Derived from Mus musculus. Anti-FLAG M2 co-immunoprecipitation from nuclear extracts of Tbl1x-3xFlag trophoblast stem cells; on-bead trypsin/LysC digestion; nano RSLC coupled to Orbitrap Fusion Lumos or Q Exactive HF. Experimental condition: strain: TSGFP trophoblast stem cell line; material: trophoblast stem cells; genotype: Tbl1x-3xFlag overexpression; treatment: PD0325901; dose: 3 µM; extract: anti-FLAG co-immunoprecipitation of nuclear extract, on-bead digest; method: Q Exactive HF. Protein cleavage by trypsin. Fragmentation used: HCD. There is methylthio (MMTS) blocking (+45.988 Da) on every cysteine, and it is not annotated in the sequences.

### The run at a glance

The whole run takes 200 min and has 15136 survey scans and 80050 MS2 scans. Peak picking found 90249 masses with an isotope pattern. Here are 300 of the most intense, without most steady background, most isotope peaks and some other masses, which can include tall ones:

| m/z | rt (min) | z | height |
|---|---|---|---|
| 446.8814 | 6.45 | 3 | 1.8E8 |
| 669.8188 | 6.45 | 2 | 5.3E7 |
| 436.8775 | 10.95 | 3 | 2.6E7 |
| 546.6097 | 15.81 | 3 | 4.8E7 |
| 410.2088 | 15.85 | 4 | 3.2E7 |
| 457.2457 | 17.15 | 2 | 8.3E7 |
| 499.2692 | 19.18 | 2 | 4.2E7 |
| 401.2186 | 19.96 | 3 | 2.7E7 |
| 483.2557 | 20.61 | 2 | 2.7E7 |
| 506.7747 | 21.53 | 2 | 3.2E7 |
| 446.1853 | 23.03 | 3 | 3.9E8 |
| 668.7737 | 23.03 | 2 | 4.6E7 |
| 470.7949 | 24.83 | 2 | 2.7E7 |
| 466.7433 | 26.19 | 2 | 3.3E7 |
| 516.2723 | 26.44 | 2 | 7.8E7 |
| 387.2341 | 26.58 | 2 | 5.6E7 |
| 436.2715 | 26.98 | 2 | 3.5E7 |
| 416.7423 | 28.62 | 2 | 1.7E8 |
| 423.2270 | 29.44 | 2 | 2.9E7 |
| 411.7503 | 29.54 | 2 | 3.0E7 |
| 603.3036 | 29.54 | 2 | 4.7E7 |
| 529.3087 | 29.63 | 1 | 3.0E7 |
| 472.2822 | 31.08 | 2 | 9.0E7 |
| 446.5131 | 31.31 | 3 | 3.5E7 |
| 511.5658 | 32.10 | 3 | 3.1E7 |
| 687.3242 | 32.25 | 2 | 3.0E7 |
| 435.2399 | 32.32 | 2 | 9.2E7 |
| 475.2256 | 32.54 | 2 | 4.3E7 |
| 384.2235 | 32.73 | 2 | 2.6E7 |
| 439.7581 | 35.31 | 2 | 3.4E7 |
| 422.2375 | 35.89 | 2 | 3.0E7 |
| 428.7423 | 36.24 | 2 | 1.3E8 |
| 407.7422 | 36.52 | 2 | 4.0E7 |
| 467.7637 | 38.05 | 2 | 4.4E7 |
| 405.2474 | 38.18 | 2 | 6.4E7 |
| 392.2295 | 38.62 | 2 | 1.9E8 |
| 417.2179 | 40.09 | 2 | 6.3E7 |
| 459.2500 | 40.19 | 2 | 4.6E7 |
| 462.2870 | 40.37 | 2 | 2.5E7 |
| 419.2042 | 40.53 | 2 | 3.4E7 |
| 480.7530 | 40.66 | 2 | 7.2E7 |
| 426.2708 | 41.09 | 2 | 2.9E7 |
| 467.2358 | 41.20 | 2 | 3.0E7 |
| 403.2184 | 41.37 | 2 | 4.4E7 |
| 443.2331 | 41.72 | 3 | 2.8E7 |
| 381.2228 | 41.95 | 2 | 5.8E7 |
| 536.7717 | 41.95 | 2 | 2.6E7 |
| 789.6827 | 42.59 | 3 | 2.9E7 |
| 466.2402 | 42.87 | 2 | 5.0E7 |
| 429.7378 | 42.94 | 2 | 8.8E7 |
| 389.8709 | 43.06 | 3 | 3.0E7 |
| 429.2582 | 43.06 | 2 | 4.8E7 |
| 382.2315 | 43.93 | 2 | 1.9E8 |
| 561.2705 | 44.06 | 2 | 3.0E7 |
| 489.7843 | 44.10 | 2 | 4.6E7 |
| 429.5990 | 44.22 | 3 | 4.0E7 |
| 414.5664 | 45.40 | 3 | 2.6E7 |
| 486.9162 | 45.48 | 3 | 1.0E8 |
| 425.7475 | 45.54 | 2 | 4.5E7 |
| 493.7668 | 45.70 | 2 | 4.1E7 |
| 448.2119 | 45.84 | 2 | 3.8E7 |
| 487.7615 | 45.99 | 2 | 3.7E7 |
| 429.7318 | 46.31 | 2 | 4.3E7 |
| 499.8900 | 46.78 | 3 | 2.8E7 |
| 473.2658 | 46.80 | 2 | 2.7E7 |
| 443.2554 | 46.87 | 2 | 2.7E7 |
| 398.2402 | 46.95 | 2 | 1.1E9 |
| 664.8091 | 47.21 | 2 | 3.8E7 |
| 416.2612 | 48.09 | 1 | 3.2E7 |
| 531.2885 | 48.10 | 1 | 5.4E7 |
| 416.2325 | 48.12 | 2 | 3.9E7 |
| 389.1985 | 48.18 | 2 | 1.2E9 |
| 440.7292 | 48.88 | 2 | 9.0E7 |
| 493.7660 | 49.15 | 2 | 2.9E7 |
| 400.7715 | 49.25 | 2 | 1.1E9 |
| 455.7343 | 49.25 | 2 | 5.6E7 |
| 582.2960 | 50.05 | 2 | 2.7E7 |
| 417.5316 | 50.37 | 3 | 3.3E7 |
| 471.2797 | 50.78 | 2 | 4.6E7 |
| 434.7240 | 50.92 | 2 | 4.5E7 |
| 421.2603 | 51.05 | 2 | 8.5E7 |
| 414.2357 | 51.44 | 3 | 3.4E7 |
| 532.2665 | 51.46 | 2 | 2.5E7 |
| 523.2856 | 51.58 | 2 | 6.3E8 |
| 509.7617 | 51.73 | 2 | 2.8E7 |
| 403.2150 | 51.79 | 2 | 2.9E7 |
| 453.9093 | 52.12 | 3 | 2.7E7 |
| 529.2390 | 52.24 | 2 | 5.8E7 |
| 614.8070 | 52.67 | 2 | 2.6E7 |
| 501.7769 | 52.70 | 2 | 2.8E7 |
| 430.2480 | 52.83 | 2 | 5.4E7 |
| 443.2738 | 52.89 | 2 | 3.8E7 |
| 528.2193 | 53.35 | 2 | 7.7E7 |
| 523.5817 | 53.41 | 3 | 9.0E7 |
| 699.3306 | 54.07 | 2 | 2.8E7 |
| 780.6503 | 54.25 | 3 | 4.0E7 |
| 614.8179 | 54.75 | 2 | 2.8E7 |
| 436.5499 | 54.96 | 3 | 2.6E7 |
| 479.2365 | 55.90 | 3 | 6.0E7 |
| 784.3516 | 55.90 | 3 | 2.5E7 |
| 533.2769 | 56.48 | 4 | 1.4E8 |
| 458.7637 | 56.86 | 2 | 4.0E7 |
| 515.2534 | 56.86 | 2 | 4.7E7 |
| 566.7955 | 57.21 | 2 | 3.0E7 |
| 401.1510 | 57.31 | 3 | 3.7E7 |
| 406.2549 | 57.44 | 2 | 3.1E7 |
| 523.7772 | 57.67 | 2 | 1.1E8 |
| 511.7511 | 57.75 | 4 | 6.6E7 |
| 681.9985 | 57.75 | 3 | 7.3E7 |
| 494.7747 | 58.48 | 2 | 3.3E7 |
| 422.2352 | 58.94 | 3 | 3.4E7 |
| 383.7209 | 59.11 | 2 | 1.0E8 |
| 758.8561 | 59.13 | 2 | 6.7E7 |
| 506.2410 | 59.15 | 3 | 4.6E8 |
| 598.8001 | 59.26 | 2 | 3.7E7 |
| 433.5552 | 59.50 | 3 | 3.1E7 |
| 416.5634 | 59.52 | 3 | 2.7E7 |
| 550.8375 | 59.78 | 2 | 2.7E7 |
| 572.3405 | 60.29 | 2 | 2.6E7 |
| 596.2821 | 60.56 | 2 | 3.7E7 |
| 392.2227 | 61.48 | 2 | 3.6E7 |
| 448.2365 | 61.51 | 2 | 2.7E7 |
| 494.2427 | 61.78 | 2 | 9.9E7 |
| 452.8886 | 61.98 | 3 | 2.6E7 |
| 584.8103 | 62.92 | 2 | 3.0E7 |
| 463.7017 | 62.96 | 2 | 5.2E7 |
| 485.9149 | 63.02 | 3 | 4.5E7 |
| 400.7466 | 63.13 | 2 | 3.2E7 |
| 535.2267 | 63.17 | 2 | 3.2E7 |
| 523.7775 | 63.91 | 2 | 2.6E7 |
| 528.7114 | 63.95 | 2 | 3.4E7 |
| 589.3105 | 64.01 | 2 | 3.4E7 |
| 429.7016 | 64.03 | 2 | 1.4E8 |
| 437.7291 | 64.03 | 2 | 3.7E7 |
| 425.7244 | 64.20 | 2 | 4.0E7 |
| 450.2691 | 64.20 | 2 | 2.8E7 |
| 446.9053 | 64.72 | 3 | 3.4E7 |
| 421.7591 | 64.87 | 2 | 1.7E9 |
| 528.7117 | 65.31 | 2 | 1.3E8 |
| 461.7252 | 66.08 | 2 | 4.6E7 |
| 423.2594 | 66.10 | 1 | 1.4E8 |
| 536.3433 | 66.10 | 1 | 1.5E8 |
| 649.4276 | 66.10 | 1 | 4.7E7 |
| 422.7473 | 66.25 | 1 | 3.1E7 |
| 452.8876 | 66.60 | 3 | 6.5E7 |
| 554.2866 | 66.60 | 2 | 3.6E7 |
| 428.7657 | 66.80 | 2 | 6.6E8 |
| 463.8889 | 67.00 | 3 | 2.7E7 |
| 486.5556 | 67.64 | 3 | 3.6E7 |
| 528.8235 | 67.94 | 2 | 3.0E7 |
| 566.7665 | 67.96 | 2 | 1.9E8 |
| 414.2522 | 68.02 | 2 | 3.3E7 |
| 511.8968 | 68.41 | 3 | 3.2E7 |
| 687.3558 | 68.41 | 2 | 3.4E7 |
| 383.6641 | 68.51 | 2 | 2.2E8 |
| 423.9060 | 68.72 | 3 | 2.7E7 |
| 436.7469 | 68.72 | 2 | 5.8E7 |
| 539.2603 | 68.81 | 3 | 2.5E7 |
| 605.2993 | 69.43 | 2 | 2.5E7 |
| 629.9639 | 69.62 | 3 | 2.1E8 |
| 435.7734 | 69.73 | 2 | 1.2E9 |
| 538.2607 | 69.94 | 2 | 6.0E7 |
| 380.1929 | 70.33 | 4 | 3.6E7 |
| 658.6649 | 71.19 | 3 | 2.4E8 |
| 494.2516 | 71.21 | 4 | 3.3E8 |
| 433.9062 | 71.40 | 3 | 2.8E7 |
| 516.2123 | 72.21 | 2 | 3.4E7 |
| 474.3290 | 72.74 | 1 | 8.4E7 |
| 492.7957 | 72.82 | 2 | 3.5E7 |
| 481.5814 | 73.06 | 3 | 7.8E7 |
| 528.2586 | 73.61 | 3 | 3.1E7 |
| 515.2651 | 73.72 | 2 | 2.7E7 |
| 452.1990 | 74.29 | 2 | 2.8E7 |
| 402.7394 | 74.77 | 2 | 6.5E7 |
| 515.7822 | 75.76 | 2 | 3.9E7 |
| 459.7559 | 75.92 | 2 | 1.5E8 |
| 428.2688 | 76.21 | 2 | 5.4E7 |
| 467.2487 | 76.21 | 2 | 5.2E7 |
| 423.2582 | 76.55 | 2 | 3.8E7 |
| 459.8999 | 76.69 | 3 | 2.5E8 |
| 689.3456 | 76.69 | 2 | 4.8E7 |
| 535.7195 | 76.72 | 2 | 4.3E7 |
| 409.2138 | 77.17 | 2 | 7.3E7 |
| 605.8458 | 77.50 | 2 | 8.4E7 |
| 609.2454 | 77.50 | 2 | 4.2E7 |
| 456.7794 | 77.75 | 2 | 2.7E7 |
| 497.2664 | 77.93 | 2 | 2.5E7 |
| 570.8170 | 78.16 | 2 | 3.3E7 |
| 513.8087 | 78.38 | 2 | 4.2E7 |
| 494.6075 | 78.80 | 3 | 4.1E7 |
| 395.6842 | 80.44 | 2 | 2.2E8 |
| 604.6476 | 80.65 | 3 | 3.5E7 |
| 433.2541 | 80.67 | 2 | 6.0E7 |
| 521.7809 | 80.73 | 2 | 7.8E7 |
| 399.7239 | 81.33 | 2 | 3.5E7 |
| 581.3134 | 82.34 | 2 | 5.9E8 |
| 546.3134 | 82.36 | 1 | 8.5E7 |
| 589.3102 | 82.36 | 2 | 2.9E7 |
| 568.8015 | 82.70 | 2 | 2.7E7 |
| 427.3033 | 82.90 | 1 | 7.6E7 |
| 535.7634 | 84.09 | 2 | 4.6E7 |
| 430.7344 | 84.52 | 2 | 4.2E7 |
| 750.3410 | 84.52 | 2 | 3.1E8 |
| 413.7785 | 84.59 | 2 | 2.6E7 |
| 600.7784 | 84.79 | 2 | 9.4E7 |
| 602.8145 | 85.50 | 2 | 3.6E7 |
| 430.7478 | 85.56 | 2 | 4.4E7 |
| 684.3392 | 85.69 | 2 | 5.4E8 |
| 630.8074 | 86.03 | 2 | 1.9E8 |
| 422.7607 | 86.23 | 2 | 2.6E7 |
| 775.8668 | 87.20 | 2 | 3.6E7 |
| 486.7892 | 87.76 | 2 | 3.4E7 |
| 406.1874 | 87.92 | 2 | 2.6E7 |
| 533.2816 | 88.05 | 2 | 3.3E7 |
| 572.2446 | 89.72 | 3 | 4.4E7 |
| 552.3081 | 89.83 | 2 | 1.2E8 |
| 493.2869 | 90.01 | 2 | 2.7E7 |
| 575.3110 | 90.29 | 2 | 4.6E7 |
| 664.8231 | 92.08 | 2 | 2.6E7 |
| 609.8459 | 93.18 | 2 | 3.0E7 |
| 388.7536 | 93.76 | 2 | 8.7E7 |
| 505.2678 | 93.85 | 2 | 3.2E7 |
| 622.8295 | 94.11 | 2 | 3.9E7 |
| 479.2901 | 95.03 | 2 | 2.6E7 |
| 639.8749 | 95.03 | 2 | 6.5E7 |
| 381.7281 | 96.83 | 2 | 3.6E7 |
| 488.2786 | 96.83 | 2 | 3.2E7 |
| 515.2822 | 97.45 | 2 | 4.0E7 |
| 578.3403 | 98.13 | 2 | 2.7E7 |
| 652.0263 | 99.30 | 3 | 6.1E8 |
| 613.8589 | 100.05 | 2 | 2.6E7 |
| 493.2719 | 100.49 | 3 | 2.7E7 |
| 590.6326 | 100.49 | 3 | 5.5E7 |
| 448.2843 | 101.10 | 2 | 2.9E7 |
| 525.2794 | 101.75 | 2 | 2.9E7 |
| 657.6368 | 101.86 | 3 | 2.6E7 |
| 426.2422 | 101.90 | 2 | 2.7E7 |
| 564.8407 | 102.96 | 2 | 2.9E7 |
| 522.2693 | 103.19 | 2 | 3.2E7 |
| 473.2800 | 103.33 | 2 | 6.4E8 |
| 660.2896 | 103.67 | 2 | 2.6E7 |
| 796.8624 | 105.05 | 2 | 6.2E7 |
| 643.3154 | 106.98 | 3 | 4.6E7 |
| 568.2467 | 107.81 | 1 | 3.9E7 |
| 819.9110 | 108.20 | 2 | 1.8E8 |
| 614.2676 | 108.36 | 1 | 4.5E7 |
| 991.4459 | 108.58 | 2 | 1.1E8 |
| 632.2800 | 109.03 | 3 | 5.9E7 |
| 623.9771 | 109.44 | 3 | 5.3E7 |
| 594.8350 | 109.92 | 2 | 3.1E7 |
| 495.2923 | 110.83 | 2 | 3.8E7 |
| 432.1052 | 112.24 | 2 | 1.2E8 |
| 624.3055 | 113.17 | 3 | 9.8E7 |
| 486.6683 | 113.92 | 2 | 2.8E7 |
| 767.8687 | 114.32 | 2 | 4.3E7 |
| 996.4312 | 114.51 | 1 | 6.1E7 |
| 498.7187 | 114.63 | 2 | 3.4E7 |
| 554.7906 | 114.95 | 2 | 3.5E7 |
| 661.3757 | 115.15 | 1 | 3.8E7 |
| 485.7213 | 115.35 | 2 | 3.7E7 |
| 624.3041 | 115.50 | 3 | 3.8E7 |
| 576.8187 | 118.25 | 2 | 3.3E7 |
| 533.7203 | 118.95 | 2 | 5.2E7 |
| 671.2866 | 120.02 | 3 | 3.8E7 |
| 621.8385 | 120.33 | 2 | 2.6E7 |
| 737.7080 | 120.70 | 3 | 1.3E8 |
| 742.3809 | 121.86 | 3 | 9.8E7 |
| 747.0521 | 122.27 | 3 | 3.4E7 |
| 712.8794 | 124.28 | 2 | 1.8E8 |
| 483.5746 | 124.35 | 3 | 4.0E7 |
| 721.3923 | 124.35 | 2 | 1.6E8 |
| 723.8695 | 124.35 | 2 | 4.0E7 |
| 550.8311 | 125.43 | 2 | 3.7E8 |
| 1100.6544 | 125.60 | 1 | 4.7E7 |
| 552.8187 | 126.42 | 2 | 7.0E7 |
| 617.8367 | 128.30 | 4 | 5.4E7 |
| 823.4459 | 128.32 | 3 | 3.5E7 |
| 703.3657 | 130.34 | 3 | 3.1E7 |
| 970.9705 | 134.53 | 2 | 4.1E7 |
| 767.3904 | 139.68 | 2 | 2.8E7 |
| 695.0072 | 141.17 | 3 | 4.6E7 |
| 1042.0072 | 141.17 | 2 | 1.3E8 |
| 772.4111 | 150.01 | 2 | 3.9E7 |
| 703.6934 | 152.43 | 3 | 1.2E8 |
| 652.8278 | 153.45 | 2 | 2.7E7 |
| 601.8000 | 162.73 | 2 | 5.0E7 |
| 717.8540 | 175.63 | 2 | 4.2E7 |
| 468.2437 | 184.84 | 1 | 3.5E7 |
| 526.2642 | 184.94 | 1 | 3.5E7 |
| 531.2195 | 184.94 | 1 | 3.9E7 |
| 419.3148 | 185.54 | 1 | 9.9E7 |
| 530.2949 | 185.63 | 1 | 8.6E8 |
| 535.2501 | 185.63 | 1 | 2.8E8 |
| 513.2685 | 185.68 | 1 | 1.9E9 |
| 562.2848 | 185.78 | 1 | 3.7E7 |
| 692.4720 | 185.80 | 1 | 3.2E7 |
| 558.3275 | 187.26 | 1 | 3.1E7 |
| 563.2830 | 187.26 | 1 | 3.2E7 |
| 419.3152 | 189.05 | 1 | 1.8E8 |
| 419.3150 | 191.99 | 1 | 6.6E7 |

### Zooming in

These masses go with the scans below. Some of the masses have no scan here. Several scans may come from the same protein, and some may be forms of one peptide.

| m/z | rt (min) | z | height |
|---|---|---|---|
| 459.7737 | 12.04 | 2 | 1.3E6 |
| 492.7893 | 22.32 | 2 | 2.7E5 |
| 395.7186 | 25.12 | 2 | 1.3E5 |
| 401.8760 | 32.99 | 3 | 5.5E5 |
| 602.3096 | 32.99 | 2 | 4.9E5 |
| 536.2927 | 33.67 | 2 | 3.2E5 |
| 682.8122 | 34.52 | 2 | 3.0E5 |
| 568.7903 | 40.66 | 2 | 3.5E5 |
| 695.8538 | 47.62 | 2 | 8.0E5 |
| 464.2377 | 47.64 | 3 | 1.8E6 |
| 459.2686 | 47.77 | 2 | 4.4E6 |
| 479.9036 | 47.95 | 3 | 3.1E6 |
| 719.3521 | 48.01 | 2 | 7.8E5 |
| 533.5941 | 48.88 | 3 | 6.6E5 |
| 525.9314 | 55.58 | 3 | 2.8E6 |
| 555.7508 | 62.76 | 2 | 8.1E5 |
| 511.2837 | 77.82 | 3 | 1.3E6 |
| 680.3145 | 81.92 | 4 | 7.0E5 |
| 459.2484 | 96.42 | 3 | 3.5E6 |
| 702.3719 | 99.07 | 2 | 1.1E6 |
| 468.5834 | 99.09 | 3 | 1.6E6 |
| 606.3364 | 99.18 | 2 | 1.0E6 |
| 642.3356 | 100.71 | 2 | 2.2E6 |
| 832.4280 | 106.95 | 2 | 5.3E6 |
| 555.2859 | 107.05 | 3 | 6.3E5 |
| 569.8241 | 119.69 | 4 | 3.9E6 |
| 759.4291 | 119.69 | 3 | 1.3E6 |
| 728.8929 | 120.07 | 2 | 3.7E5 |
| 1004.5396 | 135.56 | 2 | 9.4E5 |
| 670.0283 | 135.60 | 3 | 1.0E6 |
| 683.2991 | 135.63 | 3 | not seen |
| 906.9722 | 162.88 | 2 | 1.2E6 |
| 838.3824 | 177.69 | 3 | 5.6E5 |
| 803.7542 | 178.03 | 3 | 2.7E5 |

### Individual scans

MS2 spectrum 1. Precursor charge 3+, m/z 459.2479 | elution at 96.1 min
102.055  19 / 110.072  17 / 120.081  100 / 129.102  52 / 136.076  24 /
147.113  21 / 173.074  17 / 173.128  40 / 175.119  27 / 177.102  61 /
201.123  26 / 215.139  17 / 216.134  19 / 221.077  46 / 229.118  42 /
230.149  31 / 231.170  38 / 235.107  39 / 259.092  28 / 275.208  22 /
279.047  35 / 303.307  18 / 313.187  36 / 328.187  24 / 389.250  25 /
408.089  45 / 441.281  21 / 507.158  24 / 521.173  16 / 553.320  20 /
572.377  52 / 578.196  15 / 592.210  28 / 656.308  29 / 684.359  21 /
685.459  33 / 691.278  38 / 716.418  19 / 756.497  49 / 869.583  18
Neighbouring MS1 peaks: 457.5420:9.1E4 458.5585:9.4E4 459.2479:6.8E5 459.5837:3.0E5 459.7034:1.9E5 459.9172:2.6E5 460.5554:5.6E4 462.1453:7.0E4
Rank 1: VCEEIAIIPSKK, very strong, 98%
Fragment assignments: y5 = 572.377, y1-H2O = 129.102, y7 = 756.497, a2 = 221.077, internal-CEE = 408.089, b6 = 691.278, internal-PSK = 313.187, y6 = 685.459, y4^2 = 230.149, b4 = 507.158, y2 = 275.208, y4-H2O = 441.281, y1 = 147.113, imm E = 102.055, y8 = 869.583, internal-CEEI = 521.173

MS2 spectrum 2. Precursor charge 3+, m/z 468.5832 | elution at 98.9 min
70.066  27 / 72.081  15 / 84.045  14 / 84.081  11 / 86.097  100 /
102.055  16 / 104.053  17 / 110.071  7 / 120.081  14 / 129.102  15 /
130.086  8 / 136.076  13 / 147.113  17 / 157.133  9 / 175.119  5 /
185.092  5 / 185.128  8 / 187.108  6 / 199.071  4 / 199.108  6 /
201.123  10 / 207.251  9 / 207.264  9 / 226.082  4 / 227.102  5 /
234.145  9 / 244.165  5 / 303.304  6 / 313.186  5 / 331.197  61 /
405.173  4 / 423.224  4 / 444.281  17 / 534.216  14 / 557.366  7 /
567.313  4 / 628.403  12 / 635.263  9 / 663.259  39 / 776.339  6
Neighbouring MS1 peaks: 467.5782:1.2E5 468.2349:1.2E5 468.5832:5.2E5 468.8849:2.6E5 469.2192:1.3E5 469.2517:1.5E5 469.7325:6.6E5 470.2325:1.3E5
Rank 1: RVCEEIAIIPSK, very strong, 99%
Fragment assignments: imm L/I = 86.097, y3 = 331.197, b5 = 663.259, imm P = 70.066, y4 = 444.281, y1 = 147.113, imm E = 102.055, y1-H2O = 129.102, imm V = 72.081, b4 = 534.216, imm E-H2O = 84.045, b2-NH3^2 = 120.081, y6 = 628.403, imm K-NH3 = 84.081, y2 = 234.145, a5 = 635.263, internal-IA-CO = 157.133, internal-IA = 185.128, y1-NH3 = 130.086, y5 = 557.366, b6 = 776.339, y3-H2O = 313.186, internal-PS = 185.092, b3 = 405.173

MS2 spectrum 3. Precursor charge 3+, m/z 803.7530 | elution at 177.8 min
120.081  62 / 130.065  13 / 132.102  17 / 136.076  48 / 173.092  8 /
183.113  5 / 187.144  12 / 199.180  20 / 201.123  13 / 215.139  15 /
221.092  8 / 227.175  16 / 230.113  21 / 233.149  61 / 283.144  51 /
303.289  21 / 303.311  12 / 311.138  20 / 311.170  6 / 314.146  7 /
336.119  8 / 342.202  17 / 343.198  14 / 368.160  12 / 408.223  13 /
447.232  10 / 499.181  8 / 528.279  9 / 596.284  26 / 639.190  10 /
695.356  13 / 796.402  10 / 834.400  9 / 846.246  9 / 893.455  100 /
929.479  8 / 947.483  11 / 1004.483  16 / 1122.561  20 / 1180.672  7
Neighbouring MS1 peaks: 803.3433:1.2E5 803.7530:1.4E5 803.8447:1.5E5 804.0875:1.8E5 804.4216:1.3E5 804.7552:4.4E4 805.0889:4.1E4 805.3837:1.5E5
Rank 1: LLDFGSLSNLQVTQPTVGMNFK, strong, 90%
Fragment assignments: y8 = 893.455, imm F = 120.081, y5 = 596.284, internal-TQ = 230.113, a2 = 199.180, y10 = 1122.561, b3 = 342.202, b2 = 227.175, y9-NH3 = 1004.483, y3 = 408.223, internal-SL = 201.123, y6 = 695.356, b9 = 947.483, y8^2 = 447.232, y7 = 796.402, b5-H2O = 528.279, b9-H2O = 929.479, internal-SL-H2O = 183.113

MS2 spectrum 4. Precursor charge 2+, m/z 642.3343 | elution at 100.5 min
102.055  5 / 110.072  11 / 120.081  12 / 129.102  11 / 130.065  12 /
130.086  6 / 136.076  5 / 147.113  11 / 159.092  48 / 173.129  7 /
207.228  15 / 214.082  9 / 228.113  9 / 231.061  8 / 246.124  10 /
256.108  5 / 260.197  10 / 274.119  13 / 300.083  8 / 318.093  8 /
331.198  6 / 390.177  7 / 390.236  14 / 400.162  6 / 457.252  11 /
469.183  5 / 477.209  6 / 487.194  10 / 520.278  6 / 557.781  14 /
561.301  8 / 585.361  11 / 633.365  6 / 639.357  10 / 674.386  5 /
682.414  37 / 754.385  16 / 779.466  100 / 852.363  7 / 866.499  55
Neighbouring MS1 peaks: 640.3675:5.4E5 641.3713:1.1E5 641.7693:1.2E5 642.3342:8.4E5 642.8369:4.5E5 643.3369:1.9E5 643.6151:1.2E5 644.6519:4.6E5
Rank 1: GSSWSPPPVEIK, very strong, 99%
Fragment assignments: y7 = 779.466, y8 = 866.499, imm W = 159.092, y6 = 682.414, y7^2 = 390.236, internal-SW = 274.119, y1-H2O = 129.102, y5 = 585.361, y1 = 147.113, b5-H2O = 487.194, internal-SW-CO = 246.124, y2 = 260.197, b3-H2O = 214.082, y10-H2O^2 = 561.301, internal-PPPVEI = 633.365, y1-NH3 = 130.086, internal-PPPVE = 520.278, b4-H2O = 400.162, internal-SW-H2O = 256.108, imm E = 102.055

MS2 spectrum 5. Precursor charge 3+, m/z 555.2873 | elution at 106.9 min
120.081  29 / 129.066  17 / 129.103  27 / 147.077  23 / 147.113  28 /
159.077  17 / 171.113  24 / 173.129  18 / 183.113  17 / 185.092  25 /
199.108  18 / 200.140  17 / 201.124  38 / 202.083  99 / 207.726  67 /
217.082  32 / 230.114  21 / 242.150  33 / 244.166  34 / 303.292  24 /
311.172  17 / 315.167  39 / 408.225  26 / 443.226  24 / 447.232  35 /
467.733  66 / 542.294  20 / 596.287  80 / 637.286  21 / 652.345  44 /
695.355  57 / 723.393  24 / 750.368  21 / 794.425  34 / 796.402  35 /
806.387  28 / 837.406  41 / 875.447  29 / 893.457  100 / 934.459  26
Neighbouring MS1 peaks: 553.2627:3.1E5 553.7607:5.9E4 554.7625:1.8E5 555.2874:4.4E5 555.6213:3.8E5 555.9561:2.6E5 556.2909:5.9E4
Relative to scan 3, this peptide measures about 745.40 Da lighter. Shared peaks include that scan's y3, y5, y6, y7, y8 and y8^2. Moved by the same mass: that scan's b9 to 202.083 (b2 here).
Rank 1: SNLQVTQPTVGMNFK, very strong, 99%
Fragment assignments: y8 = 893.457, b2 = 202.083, y5 = 596.287, y6 = 695.355, b3 = 315.167, internal-VT = 201.124, y8^2 = 447.232, y7 = 796.402, internal-LQ = 242.150, y8-H2O = 875.447, imm F = 120.081, y1 = 147.113, y1-H2O = 129.103, y3 = 408.225, internal-PT-CO = 171.113, b4 = 443.226, internal-TQ = 230.114, b5 = 542.294, internal-VT-CO = 173.129, internal-PT = 199.108, internal-VT-H2O = 183.113

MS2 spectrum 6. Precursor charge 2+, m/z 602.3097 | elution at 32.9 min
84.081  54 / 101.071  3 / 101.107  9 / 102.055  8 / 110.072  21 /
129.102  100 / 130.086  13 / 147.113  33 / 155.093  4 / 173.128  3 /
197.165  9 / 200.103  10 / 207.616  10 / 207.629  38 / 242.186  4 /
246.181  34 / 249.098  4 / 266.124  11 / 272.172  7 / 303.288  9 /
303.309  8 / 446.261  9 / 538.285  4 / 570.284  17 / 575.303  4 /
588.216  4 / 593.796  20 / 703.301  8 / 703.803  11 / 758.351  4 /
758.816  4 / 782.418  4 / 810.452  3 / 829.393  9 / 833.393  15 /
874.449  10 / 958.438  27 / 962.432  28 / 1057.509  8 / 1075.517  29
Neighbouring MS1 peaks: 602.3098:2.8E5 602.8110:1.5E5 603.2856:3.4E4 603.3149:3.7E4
Rank 1: KLEEEEAEVK, very strong, 99%
Fragment assignments: y1-H2O = 129.102, imm K-NH3 = 84.081, y2 = 246.181, y1 = 147.113, y9 = 1075.517, y8 = 962.432, b8 = 958.438, precursor-NH3^2 = 593.796, y7 = 833.393, y1-NH3 = 130.086, b7 = 829.393, a1 = 101.107, y4 = 446.261, b9 = 1057.509, imm E = 102.055, y5 = 575.303, b6 = 758.351, b2 = 242.186

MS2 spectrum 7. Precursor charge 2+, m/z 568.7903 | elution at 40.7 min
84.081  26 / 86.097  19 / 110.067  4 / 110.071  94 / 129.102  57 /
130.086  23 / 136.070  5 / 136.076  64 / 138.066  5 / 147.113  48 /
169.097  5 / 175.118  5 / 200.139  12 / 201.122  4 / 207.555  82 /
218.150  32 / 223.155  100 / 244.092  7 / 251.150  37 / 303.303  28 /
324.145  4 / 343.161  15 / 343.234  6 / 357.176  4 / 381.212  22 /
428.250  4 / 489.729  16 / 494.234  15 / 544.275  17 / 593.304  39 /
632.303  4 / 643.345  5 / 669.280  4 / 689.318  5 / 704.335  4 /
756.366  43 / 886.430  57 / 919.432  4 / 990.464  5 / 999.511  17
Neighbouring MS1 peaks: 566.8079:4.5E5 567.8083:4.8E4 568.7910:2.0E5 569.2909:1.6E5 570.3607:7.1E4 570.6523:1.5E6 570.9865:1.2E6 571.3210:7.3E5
Rank 1: HINEVYYAK, very strong, 99%
Fragment assignments: a2 = 223.155, imm H = 110.071, imm Y = 136.076, y7 = 886.430, y1-H2O = 129.102, y1 = 147.113, b6 = 756.366, b5 = 593.304, b2 = 251.150, y2 = 218.150, imm K-NH3 = 84.081, y1-NH3 = 130.086, y3 = 381.212, imm L/I = 86.097, y4 = 544.275, y8 = 999.511, internal-NEV = 343.161, b4 = 494.234, y2-H2O = 200.139, internal-NE = 244.092, y5 = 643.345, b8 = 990.464, y2-NH3 = 201.122, internal-INE = 357.176, b7 = 919.432

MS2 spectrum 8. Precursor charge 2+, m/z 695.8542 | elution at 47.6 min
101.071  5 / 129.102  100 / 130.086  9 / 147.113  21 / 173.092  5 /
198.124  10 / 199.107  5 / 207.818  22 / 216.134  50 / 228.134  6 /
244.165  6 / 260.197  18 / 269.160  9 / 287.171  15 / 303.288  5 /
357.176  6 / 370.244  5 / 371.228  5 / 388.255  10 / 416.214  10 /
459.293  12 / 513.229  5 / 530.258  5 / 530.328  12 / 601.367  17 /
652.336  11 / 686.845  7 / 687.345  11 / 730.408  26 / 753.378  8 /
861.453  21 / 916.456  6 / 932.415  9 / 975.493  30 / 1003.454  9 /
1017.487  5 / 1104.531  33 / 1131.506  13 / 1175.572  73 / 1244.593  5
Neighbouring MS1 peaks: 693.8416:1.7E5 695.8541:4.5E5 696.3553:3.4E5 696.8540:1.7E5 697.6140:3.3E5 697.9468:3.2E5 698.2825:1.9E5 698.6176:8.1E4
Rank 1: SKAENMEAAAQLK, very strong, 99%
Fragment assignments: y1-H2O = 129.102, y11 = 1175.572, b2 = 216.134, y10 = 1104.531, y9 = 975.493, y7 = 730.408, y8 = 861.453, y1 = 147.113, y2 = 260.197, y6 = 601.367, b3 = 287.171, b11 = 1131.506, y4 = 459.293, y5 = 530.328, y12^2 = 652.336, precursor-NH3^2 = 687.345, y3 = 388.255, b2-H2O = 198.124, b4 = 416.214, y1-NH3 = 130.086, b3-H2O = 269.160, b10 = 1003.454, b9 = 932.415, precursor-H2O^2 = 686.845, b12 = 1244.593, b2-NH3 = 199.107, imm Q = 101.071, y3-NH3 = 371.228, b5 = 530.258, y3-H2O = 370.244, b5-NH3 = 513.229

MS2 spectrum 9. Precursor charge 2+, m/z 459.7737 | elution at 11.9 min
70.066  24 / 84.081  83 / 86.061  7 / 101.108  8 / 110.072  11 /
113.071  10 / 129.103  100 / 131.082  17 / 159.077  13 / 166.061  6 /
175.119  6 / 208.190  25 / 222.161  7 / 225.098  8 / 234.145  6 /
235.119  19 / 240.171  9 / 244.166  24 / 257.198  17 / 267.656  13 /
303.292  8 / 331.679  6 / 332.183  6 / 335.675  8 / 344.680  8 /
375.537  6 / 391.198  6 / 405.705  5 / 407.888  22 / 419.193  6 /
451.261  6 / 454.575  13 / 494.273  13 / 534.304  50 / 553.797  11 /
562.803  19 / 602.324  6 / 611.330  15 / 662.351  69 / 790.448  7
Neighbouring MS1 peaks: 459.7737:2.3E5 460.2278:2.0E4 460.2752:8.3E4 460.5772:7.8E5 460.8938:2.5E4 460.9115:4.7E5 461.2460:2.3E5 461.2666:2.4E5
Rank 1: KKPSSFPK, strong, 90%
Fragment assignments: y1-H2O = 129.103, imm K-NH3 = 84.081, y6 = 662.351, imm P = 70.066, y2 = 244.166, b2 = 257.198, b2-NH3 = 240.171, a1 = 101.108, y7 = 790.448, internal-PSSF = 419.193, precursor-NH3^2 = 451.261, y6^2 = 331.679

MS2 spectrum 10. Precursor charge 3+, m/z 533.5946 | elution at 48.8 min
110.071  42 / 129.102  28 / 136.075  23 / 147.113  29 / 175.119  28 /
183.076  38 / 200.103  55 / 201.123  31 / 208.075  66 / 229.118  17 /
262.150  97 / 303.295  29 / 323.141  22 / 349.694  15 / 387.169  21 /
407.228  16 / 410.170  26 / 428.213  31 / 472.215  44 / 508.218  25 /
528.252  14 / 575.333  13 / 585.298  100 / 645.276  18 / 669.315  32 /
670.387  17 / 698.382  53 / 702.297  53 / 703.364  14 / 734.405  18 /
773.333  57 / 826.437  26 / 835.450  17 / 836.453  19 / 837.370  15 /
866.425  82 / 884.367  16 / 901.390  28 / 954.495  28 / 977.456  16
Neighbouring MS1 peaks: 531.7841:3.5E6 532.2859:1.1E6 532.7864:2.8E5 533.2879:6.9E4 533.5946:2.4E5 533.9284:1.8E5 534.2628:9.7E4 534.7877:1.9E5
Rank 1: RDAELIQAGHMDSR, very strong, 99%
Fragment assignments: b5 = 585.298, y2 = 262.150, y7 = 773.333, internal-QA = 200.103, b6 = 698.382, y6 = 702.297, b4 = 472.215, imm H = 110.071, b12^2 = 669.315, b9 = 954.495, y8 = 901.390, y1 = 175.119, b7 = 826.437, y4 = 508.218, y5^2 = 323.141, y7^2 = 387.169, y5 = 645.276, a6 = 670.387, y8-NH3 = 884.367, b6^2 = 349.694

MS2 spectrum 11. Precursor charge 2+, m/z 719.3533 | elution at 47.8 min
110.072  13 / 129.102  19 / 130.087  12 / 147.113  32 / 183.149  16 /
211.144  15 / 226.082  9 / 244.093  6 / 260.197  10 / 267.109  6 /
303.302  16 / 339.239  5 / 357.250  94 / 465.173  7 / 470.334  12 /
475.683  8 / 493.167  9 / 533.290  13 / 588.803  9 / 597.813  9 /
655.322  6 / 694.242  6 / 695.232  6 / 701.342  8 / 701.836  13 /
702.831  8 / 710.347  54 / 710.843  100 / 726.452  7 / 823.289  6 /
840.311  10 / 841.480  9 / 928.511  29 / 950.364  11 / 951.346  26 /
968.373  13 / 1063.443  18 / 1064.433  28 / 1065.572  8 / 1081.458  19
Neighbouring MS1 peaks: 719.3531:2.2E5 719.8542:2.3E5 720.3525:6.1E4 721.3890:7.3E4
Rank 1: QDEHSDQQLPLK, very strong, 99%
Fragment assignments: precursor-NH3^2 = 710.843, y3 = 357.250, precursor-H2O^2 = 710.347, y1 = 147.113, y8 = 928.511, b9-NH3 = 1064.433, b8-NH3 = 951.346, y1-H2O = 129.102, b9 = 1081.458, b9-H2O = 1063.443, internal-LP-CO = 183.149, internal-LP = 211.144, y9^2 = 533.290, b8 = 968.373, imm H = 110.072, y1-NH3 = 130.087, y4 = 470.334, b8-H2O = 950.364, y2 = 260.197, b7 = 840.311, b4-NH3 = 493.167, b2-H2O = 226.082, y10^2 = 597.813, y10-H2O^2 = 588.803, y7 = 841.480, b8-H2O^2 = 475.683, y9 = 1065.572, y6 = 726.452, b6-NH3 = 695.232, y11^2 = 655.322, b6-H2O = 694.242, b2 = 244.093, internal-EH = 267.109, b7-NH3 = 823.289, y3-H2O = 339.239

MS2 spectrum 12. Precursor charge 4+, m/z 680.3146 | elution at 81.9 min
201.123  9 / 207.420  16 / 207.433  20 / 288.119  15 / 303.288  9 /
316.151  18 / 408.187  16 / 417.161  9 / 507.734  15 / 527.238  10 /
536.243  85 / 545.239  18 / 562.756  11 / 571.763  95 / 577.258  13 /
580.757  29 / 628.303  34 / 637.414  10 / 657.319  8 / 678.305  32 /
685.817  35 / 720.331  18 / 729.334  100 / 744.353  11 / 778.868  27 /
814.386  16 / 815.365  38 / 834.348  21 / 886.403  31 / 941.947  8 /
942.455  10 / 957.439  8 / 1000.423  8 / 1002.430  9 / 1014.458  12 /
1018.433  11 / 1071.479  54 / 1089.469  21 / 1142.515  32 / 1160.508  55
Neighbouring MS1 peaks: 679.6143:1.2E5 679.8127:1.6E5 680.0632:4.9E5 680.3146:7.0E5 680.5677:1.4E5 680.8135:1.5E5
Rank 1: SAEESSKDPSAAVSDLAGGAAHTESADR picked at isotope +2, very strong, 99%
Fragment assignments: y15^2 = 729.334, y12^2 = 571.763, y11^2 = 536.243, b12 = 1160.508, y11 = 1071.479, y7 = 815.365, y14^2 = 685.817, y13^2 = 628.303, y6 = 678.305, y12 = 1142.515, y8 = 886.403, b12^2 = 580.757, y16^2 = 778.868, b11 = 1089.469, b8 = 834.348, b11^2 = 545.239, y15-H2O^2 = 720.331, internal-SDL = 316.151, y17^2 = 814.386, y7^2 = 408.187, b3 = 288.119, y10^2 = 507.734, y5 = 577.258, y10 = 1014.458, y12-H2O^2 = 562.756, b10 = 1018.433, y20^2+i = 942.455, y11-H2O^2 = 527.238, b4 = 417.161, y9 = 957.439, b10-H2O = 1000.423, y20^2 = 941.947

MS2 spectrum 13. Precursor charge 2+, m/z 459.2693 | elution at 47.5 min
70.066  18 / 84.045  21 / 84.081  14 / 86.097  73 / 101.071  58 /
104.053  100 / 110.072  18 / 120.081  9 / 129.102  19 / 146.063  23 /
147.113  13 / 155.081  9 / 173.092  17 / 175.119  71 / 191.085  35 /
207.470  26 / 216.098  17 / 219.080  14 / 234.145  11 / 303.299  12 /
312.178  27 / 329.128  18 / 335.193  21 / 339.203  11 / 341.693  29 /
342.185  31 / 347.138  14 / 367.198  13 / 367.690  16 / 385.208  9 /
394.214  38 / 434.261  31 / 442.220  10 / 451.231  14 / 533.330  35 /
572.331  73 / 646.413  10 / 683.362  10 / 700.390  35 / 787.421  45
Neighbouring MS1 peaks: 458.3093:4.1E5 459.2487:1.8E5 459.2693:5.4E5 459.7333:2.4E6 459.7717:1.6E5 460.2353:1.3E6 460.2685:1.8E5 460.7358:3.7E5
Rank 1: EAALVVTSK, very strong, 99%
Fragment assignments: imm L/I = 86.097, y5 = 533.330, y4 = 434.261, imm E-H2O = 84.045, y3 = 335.193, y1-H2O = 129.102, a2 = 173.092, imm K-NH3 = 84.081, y1 = 147.113, b4-H2O = 367.198, y2 = 234.145, y6 = 646.413, b4 = 385.208

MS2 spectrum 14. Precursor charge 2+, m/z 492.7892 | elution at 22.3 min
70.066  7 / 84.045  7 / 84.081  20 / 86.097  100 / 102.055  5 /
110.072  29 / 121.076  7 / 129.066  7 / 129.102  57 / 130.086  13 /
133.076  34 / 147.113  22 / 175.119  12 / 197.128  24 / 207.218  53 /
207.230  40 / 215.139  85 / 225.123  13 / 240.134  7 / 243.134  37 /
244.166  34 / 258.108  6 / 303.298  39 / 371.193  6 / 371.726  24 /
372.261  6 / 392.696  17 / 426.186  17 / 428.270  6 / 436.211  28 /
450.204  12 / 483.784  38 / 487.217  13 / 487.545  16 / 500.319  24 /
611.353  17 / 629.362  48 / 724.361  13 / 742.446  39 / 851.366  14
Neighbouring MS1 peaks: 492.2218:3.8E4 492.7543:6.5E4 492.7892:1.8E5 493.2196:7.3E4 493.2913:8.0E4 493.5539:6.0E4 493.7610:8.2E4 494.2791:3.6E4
Rank 1: EIIEQKPK, very strong, 99%
Fragment assignments: imm L/I = 86.097, a2 = 215.139, y1-H2O = 129.102, y5 = 629.362, y6 = 742.446, precursor-H2O^2 = 483.784, b2 = 243.134, y2 = 244.166, y4 = 500.319, y6^2 = 371.726, y1 = 147.113, imm K-NH3 = 84.081, y5-H2O = 611.353, y1-NH3 = 130.086, b2-H2O = 225.123, imm P = 70.066, imm E-H2O = 84.045, y3 = 372.261, internal-EQ = 258.108, internal-IEQ = 371.193, y7^2 = 428.270, a1 = 102.055

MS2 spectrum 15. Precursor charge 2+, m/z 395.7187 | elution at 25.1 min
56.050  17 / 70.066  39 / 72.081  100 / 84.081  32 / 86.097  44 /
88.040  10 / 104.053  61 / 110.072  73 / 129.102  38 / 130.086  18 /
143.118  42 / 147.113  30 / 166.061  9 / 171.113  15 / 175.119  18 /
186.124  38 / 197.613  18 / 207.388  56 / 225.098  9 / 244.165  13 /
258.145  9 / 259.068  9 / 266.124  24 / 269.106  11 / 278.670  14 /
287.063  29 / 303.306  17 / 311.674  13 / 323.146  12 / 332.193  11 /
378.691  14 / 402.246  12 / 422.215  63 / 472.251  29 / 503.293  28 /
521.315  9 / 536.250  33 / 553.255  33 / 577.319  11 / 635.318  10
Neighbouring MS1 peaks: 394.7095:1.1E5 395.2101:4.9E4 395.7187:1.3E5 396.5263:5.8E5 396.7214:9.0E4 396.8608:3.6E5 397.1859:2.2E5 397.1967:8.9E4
Rank 1: NVSTLEK, moderate, 80%
Fragment assignments: imm V = 72.081, imm L/I = 86.097, a2 = 186.124, y1-H2O = 129.102, imm K-NH3 = 84.081, y1 = 147.113, y1-NH3 = 130.086, y5 = 577.319, y2-H2O = 258.145

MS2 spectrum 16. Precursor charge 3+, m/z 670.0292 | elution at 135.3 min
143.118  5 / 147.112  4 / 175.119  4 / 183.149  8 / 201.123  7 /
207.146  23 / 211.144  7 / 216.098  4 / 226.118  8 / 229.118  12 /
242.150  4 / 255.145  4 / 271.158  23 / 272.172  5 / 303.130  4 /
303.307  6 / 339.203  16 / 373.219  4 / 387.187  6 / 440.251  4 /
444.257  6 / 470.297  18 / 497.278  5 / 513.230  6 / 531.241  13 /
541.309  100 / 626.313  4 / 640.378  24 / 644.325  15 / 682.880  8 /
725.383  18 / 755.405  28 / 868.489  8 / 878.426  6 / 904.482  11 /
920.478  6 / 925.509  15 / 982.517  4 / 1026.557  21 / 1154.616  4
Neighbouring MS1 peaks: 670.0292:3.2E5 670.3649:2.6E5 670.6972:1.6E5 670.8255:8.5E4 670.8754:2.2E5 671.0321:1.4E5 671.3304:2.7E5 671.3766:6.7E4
Rank 1: LDSSQLPLQTGLDVPATPR, very strong, 99%
Fragment assignments: y5 = 541.309, y7 = 755.405, y6 = 640.378, y5^2 = 271.158, y10 = 1026.557, internal-QLP = 339.203, y9 = 925.509, b6 = 644.325, b5 = 531.241, b2 = 229.118, internal-LP-CO = 183.149, y13^2 = 682.880, y8 = 868.489, a2 = 201.123, internal-LP = 211.144, y4 = 444.257, b5-H2O = 513.230, internal-TGLD = 387.187, y2 = 272.172, y2-NH3 = 255.145, b6-H2O = 626.313, y11 = 1154.616, internal-SSQ = 303.130, y1 = 175.119, internal-SQ = 216.098, y3 = 373.219, internal-PLQT = 440.251, b9 = 982.517, internal-QL = 242.150

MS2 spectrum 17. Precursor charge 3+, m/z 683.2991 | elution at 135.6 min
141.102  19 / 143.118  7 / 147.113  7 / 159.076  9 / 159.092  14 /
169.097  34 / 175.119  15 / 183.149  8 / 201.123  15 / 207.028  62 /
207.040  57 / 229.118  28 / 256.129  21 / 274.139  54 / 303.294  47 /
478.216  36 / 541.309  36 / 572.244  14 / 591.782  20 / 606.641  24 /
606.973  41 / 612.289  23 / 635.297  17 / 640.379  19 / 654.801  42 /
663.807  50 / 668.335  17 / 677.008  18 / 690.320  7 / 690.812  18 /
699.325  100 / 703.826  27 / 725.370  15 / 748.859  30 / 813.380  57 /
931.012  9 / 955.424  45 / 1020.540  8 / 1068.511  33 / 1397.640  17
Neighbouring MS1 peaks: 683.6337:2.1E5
Rank 1: none found

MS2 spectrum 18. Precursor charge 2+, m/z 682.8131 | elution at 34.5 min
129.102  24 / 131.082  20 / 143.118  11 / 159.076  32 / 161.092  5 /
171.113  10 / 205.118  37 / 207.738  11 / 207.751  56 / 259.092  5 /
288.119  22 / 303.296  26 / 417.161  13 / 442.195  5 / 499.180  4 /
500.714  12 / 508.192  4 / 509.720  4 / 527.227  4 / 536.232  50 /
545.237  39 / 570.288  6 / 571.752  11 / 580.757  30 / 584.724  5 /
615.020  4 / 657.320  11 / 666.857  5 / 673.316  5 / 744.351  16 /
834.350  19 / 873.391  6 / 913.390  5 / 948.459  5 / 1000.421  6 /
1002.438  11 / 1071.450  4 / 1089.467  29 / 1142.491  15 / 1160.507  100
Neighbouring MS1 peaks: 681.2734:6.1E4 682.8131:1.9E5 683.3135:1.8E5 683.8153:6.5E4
Rank 1: SAEESSKDPSAAVS, very strong, 99%
Fragment assignments: b12 = 1160.507, b11-H2O^2 = 536.232, b11^2 = 545.237, y2 = 205.118, b2 = 159.076, b12^2 = 580.757, b11 = 1089.467, b3 = 288.119, a2 = 131.082, b8 = 834.350, b12-H2O = 1142.491, b4 = 417.161, b10-H2O^2 = 500.714, b12-H2O^2 = 571.752, internal-AV-CO = 143.118, internal-AV = 171.113, b10-H2O = 1000.421, internal-EE = 259.092, b9-H2O = 913.390, y10 = 948.459, b11-H2O = 1071.450, b10^2 = 509.720

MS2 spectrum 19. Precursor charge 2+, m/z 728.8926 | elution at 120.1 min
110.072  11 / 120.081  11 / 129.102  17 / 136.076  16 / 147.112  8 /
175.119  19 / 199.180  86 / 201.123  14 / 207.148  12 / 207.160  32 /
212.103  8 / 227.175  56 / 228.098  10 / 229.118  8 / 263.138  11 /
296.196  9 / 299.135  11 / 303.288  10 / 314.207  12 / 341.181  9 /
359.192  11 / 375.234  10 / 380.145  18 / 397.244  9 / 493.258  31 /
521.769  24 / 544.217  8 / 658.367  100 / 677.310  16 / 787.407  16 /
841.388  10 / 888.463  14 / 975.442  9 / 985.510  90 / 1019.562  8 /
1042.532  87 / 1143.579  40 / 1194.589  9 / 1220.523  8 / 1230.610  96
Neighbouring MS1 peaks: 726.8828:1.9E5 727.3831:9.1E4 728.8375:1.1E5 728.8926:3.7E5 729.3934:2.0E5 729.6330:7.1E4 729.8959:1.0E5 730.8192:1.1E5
Rank 1: LLSTGPTEPWSIR, very strong, 99%
Fragment assignments: y5 = 658.367, y11 = 1230.610, y8 = 985.510, y9 = 1042.532, a2 = 199.180, b2 = 227.175, y10 = 1143.579, y8^2 = 493.258, y9^2 = 521.769, y1 = 175.119, y6 = 787.407, internal-LS = 201.123, y7 = 888.463, b3 = 314.207, internal-LSTG = 359.192, y3 = 375.234, b4-H2O = 397.244, b3-H2O = 296.196

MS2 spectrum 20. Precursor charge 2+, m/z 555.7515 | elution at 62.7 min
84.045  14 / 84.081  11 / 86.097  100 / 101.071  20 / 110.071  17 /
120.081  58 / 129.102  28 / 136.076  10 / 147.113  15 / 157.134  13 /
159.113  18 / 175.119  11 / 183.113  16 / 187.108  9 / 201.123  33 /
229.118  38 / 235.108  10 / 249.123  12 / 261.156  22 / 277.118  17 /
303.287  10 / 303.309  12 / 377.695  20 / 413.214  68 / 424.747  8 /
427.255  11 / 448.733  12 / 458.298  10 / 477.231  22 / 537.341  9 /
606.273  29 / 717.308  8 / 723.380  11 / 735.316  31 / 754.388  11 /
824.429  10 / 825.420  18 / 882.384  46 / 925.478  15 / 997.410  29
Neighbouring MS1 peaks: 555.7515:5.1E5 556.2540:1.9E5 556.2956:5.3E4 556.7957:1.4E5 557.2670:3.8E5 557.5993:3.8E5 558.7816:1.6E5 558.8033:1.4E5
Rank 1: LDFEESENK, very strong, 99%
Fragment assignments: imm L/I = 86.097, imm F = 120.081, y7 = 882.384, b2 = 229.118, a2 = 201.123, y6 = 735.316, y8 = 997.410, y5 = 606.273, y1-H2O = 129.102, y4 = 477.231, y2 = 261.156, internal-FE = 277.118, y1 = 147.113, imm E-H2O = 84.045, internal-FE-CO = 249.123, imm K-NH3 = 84.081, y6-H2O = 717.308

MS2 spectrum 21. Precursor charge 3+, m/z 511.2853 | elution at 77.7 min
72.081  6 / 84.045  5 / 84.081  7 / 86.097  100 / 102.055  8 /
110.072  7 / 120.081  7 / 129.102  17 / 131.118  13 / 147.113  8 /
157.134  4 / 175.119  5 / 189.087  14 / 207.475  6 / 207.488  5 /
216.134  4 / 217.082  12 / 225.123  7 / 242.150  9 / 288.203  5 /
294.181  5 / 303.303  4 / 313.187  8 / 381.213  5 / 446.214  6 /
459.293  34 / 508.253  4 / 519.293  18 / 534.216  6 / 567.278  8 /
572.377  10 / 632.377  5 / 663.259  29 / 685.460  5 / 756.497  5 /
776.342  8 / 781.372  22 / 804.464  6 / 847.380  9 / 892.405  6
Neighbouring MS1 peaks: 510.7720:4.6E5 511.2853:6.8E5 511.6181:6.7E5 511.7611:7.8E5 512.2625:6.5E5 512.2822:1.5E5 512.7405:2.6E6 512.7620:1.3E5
Relative to scan 2, the neutral mass is about 128.11 Da heavier. The peaks in common include that scan's b4, b5, b6 and y1. Moved by the same mass: scan 2's y3 to 459.293 (y4 here), y4 to 572.377 (y5 here), y5 to 685.460 (y6 here), y6 to 756.497 (y7 here).
Rank 1: RVCEEIAIIPSKK, strong, 90%
Fragment assignments: imm L/I = 86.097, y4 = 459.293, b5 = 663.259, y1-H2O = 129.102, y5 = 572.377, b7 = 847.380, internal-PSK = 313.187, y1 = 147.113, imm E = 102.055, b6 = 776.342, imm K-NH3 = 84.081, b2-NH3^2 = 120.081, b4 = 534.216, imm V = 72.081, imm E-H2O = 84.045, y7 = 756.497, y6 = 685.460, internal-SK = 216.134

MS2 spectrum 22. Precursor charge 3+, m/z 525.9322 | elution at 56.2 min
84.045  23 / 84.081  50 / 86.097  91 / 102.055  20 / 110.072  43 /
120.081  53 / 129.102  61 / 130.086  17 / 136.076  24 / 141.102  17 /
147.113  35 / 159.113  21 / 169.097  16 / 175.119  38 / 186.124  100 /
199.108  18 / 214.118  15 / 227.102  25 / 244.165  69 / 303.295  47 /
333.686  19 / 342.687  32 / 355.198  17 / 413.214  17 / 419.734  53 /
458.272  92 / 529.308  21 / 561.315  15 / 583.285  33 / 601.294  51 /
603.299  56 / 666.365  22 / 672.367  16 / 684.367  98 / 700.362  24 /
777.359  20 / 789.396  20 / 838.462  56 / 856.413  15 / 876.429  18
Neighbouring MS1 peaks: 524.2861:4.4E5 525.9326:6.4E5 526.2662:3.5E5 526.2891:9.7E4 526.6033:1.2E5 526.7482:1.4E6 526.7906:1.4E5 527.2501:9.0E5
Rank 1: EREVSVSSVTEEPK, strong, 90%
Fragment assignments: y2 = 244.165, y1-H2O = 129.102, y5 = 603.299, b5 = 601.294, imm K-NH3 = 84.081, y1 = 147.113, b5-H2O = 583.285, b6 = 700.362, imm E-H2O = 84.045, a1 = 102.055, y7 = 789.396, y8 = 876.429, y3-H2O = 355.198, y1-NH3 = 130.086, a6 = 672.367, b8-H2O = 856.413

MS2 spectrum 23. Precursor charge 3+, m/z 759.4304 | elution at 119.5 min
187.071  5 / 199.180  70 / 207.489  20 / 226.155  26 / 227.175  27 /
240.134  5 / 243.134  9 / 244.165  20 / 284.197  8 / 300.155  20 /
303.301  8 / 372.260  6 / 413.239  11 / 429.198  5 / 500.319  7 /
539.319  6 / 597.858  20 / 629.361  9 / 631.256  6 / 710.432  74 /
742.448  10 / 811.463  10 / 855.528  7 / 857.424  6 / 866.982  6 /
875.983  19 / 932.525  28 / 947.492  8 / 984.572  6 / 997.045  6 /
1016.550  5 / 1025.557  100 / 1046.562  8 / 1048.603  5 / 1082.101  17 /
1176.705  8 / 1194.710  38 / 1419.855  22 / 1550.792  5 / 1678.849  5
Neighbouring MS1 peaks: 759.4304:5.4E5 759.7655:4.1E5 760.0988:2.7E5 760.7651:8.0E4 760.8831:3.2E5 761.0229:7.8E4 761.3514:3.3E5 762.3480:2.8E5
Compared with scan 14, the neutral mass is about 1291.71 Da heavier. Recurring here: scan 14's y2, y3, y4, y5 and y6.
Rank 1: LLGELESDPKPLEIIEQKPK, very strong, 99%
Fragment assignments: y18^2 = 1025.557, y12^2 = 710.432, a2 = 199.180, y10 = 1194.710, y16^2 = 932.525, b2 = 227.175, y2-H2O = 226.155, y12 = 1419.855, y10^2 = 597.858, internal-LGE = 300.155, y2 = 244.165, y15^2 = 875.983, y19^2 = 1082.101, b4 = 413.239, y14^2 = 811.463, y6 = 742.448, internal-EL = 243.134, y5 = 629.361, b3 = 284.197, y10-H2O = 1176.705, y4 = 500.319, y7 = 855.528, y3 = 372.260, y17^2 = 997.045, y15-H2O^2 = 866.982, b8 = 857.424, y8 = 984.572, internal-GELE = 429.198, internal-GE = 187.071, y18-H2O^2 = 1016.550

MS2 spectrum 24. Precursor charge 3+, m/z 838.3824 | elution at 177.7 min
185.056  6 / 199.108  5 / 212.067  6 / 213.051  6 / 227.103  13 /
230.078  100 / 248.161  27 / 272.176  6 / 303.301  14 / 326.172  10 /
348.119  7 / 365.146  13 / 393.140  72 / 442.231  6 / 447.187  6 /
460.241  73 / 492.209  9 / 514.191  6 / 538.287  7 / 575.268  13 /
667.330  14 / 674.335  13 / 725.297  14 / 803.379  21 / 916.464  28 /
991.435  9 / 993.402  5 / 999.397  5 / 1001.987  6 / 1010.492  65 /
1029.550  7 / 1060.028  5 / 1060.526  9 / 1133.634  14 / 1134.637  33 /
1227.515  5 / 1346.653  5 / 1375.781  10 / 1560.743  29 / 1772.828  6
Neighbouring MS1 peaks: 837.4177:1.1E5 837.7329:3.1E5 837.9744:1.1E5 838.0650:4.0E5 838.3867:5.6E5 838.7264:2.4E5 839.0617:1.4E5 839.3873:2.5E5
Rank 1: DNYVPEVSALDQEIIEVDPDTK with an aluminium ion in place of three protons (+23.958 Da) (unlocalised), strong, 90%
Fragment assignments: b2 = 230.078, y4 = 460.241, b3 = 393.140, y8 = 916.464, y2 = 248.161, y7 = 803.379, y6 = 674.335, a3 = 365.146, y5 = 575.268, b4 = 492.209, y9 = 1029.550, b2-H2O = 212.067, y4-H2O = 442.231, b2-NH3 = 213.051, b9 = 999.397, b11 = 1227.515

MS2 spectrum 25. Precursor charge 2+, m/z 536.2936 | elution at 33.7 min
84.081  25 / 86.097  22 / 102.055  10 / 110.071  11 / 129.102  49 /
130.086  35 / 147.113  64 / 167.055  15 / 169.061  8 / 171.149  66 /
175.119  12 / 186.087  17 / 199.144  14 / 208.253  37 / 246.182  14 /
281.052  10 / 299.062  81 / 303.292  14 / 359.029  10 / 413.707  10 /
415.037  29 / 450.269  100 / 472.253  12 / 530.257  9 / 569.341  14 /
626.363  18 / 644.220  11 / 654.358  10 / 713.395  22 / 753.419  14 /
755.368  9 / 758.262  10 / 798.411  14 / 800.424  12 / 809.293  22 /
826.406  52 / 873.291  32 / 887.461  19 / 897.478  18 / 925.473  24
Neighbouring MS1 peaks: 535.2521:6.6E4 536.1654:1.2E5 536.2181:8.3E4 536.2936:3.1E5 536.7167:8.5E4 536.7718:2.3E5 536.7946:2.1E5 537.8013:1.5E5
Rank 1: GDERPLSAVK, strong, 90%
Fragment assignments: y8^2 = 450.269, y1 = 147.113, b8 = 826.406, y1-H2O = 129.102, y1-NH3 = 130.086, imm K-NH3 = 84.081, b9 = 925.473, imm L/I = 86.097, a9 = 897.478, a8 = 798.411, y2 = 246.182, b8^2 = 413.707, imm E = 102.055, b7 = 755.368
Probable co-eluting peptide: ANSSSGPSPLR/2 at m/z 536.77, with y1 = 175.119, b2 = 186.087, y5 = 569.341, y6 = 626.363, y7 = 713.395, y8 = 800.424, y9 = 887.461

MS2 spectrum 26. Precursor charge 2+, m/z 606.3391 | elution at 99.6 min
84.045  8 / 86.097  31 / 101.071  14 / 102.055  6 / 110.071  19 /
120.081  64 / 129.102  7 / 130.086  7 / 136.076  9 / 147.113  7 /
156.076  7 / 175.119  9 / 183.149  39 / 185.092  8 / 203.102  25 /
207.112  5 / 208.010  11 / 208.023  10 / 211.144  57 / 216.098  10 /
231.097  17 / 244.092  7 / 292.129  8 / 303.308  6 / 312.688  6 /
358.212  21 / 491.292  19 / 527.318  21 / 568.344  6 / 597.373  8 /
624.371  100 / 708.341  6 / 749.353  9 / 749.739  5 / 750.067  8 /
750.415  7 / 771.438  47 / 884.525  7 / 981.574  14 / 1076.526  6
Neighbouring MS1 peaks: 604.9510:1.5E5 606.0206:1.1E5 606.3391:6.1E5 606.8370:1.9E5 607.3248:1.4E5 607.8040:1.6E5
Rank 1: TEPLFPPPSVK, very strong, 99%
Fragment assignments: y6 = 624.371, imm F = 120.081, internal-PL = 211.144, y7 = 771.438, internal-PL-CO = 183.149, imm L/I = 86.097, a2 = 203.102, internal-PLF = 358.212, y5 = 527.318, y9^2 = 491.292, b2 = 231.097, y9 = 981.574, imm E-H2O = 84.045, internal-PS = 185.092, y1-H2O = 129.102, y8 = 884.525, y1-NH3 = 130.086, y1 = 147.113, y6^2 = 312.688, imm E = 102.055

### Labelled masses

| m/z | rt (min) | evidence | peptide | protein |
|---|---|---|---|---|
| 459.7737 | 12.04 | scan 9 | KKPSSFPK | Ahctf1 |
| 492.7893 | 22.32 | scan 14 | EIIEQKPK | Ahctf1 |
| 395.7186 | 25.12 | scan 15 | NVSTLEK (uncertain) | Ahctf1, if the peptide is right |
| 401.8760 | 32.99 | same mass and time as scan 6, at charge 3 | KLEEEEAEVK | Brd8 |
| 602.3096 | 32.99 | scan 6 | KLEEEEAEVK | Brd8 |
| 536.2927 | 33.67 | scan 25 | GDERPLSAVK | Brd8 |
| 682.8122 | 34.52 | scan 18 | SAEESSKDPSAAVS | Ahctf1 |
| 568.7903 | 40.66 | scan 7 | HINEVYYAK | Dyrk1a (or a close relative) |
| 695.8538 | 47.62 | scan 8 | SKAENMEAAAQLK | Ahctf1 |
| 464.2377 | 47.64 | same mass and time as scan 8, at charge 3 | SKAENMEAAAQLK | Ahctf1 |
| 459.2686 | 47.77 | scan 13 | EAALVVTSK | Ahctf1 |
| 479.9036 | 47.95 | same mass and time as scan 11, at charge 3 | QDEHSDQQLPLK | Ahctf1 |
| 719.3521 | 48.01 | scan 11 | QDEHSDQQLPLK | Ahctf1 |
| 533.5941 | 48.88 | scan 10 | RDAELIQAGHMDSR | Brd8 |
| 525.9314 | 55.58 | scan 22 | EREVSVSSVTEEPK | Ahctf1 |
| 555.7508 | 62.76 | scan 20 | LDFEESENK | Brd8 |
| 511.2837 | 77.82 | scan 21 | RVCEEIAIIPSKK | Rps17 |
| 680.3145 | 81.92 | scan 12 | SAEESSKDPSAAVSDLAGGAAHTESADR picked at isotope +2 | Ahctf1 |
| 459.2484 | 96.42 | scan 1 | VCEEIAIIPSKK | Rps17 |
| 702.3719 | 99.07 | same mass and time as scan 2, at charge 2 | RVCEEIAIIPSK | Rps17 |
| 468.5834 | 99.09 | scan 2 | RVCEEIAIIPSK | Rps17 |
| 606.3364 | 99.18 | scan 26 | TEPLFPPPSVK | Ahctf1 |
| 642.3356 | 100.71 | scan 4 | GSSWSPPPVEIK | Ahctf1 |
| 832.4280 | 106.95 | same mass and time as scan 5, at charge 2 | SNLQVTQPTVGMNFK | Rps17 |
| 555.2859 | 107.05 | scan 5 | SNLQVTQPTVGMNFK | Rps17 |
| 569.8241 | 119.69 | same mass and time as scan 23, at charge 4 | LLGELESDPKPLEIIEQKPK | Ahctf1 |
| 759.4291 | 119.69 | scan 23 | LLGELESDPKPLEIIEQKPK | Ahctf1 |
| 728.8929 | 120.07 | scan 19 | LLSTGPTEPWSIR | Brd8 |
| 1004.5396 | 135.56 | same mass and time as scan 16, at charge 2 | LDSSQLPLQTGLDVPATPR | Ahctf1 |
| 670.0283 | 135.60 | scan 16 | LDSSQLPLQTGLDVPATPR | Ahctf1 |
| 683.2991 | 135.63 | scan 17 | no label | - |
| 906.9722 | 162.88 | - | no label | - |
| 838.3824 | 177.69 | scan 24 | DNYVPEVSALDQEIIEVDPDTK and an aluminium ion in place of three protons (+23.958 Da), position not fixed by the fragments | Rps17 |
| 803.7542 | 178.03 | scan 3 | LLDFGSLSNLQVTQPTVGMNFK | Rps17 |

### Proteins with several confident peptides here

- Scans 1, 2, 3, 5, 21 and 24: 6 peptides of Small ribosomal subunit protein eS17 (Rps17, P63276). These scans cover residues 33-45, 82-103 and 108-129 of its 135 residues.
- Scans 4, 8, 9, 11, 12, 13, 14, 16, 18, 22, 23 and 26: 12 peptides of Protein ELYS (Ahctf1, Q8CJF7). These scans cover residues 1907-1918, 1924-1956, 2014-2022, 2029-2056, 2091-2101, 2107-2119, 2149-2168, 2184-2195 and 2228-2235 of its 2243 residues. Scan 15 may belong here too.
- Scans 6, 10, 19, 20 and 25: 5 peptides of Bromodomain-containing protein 8 (Brd8, Q8R3B7). These scans cover residues 10-22, 124-137, 150-159, 558-566 and 639-648 of its 951 residues.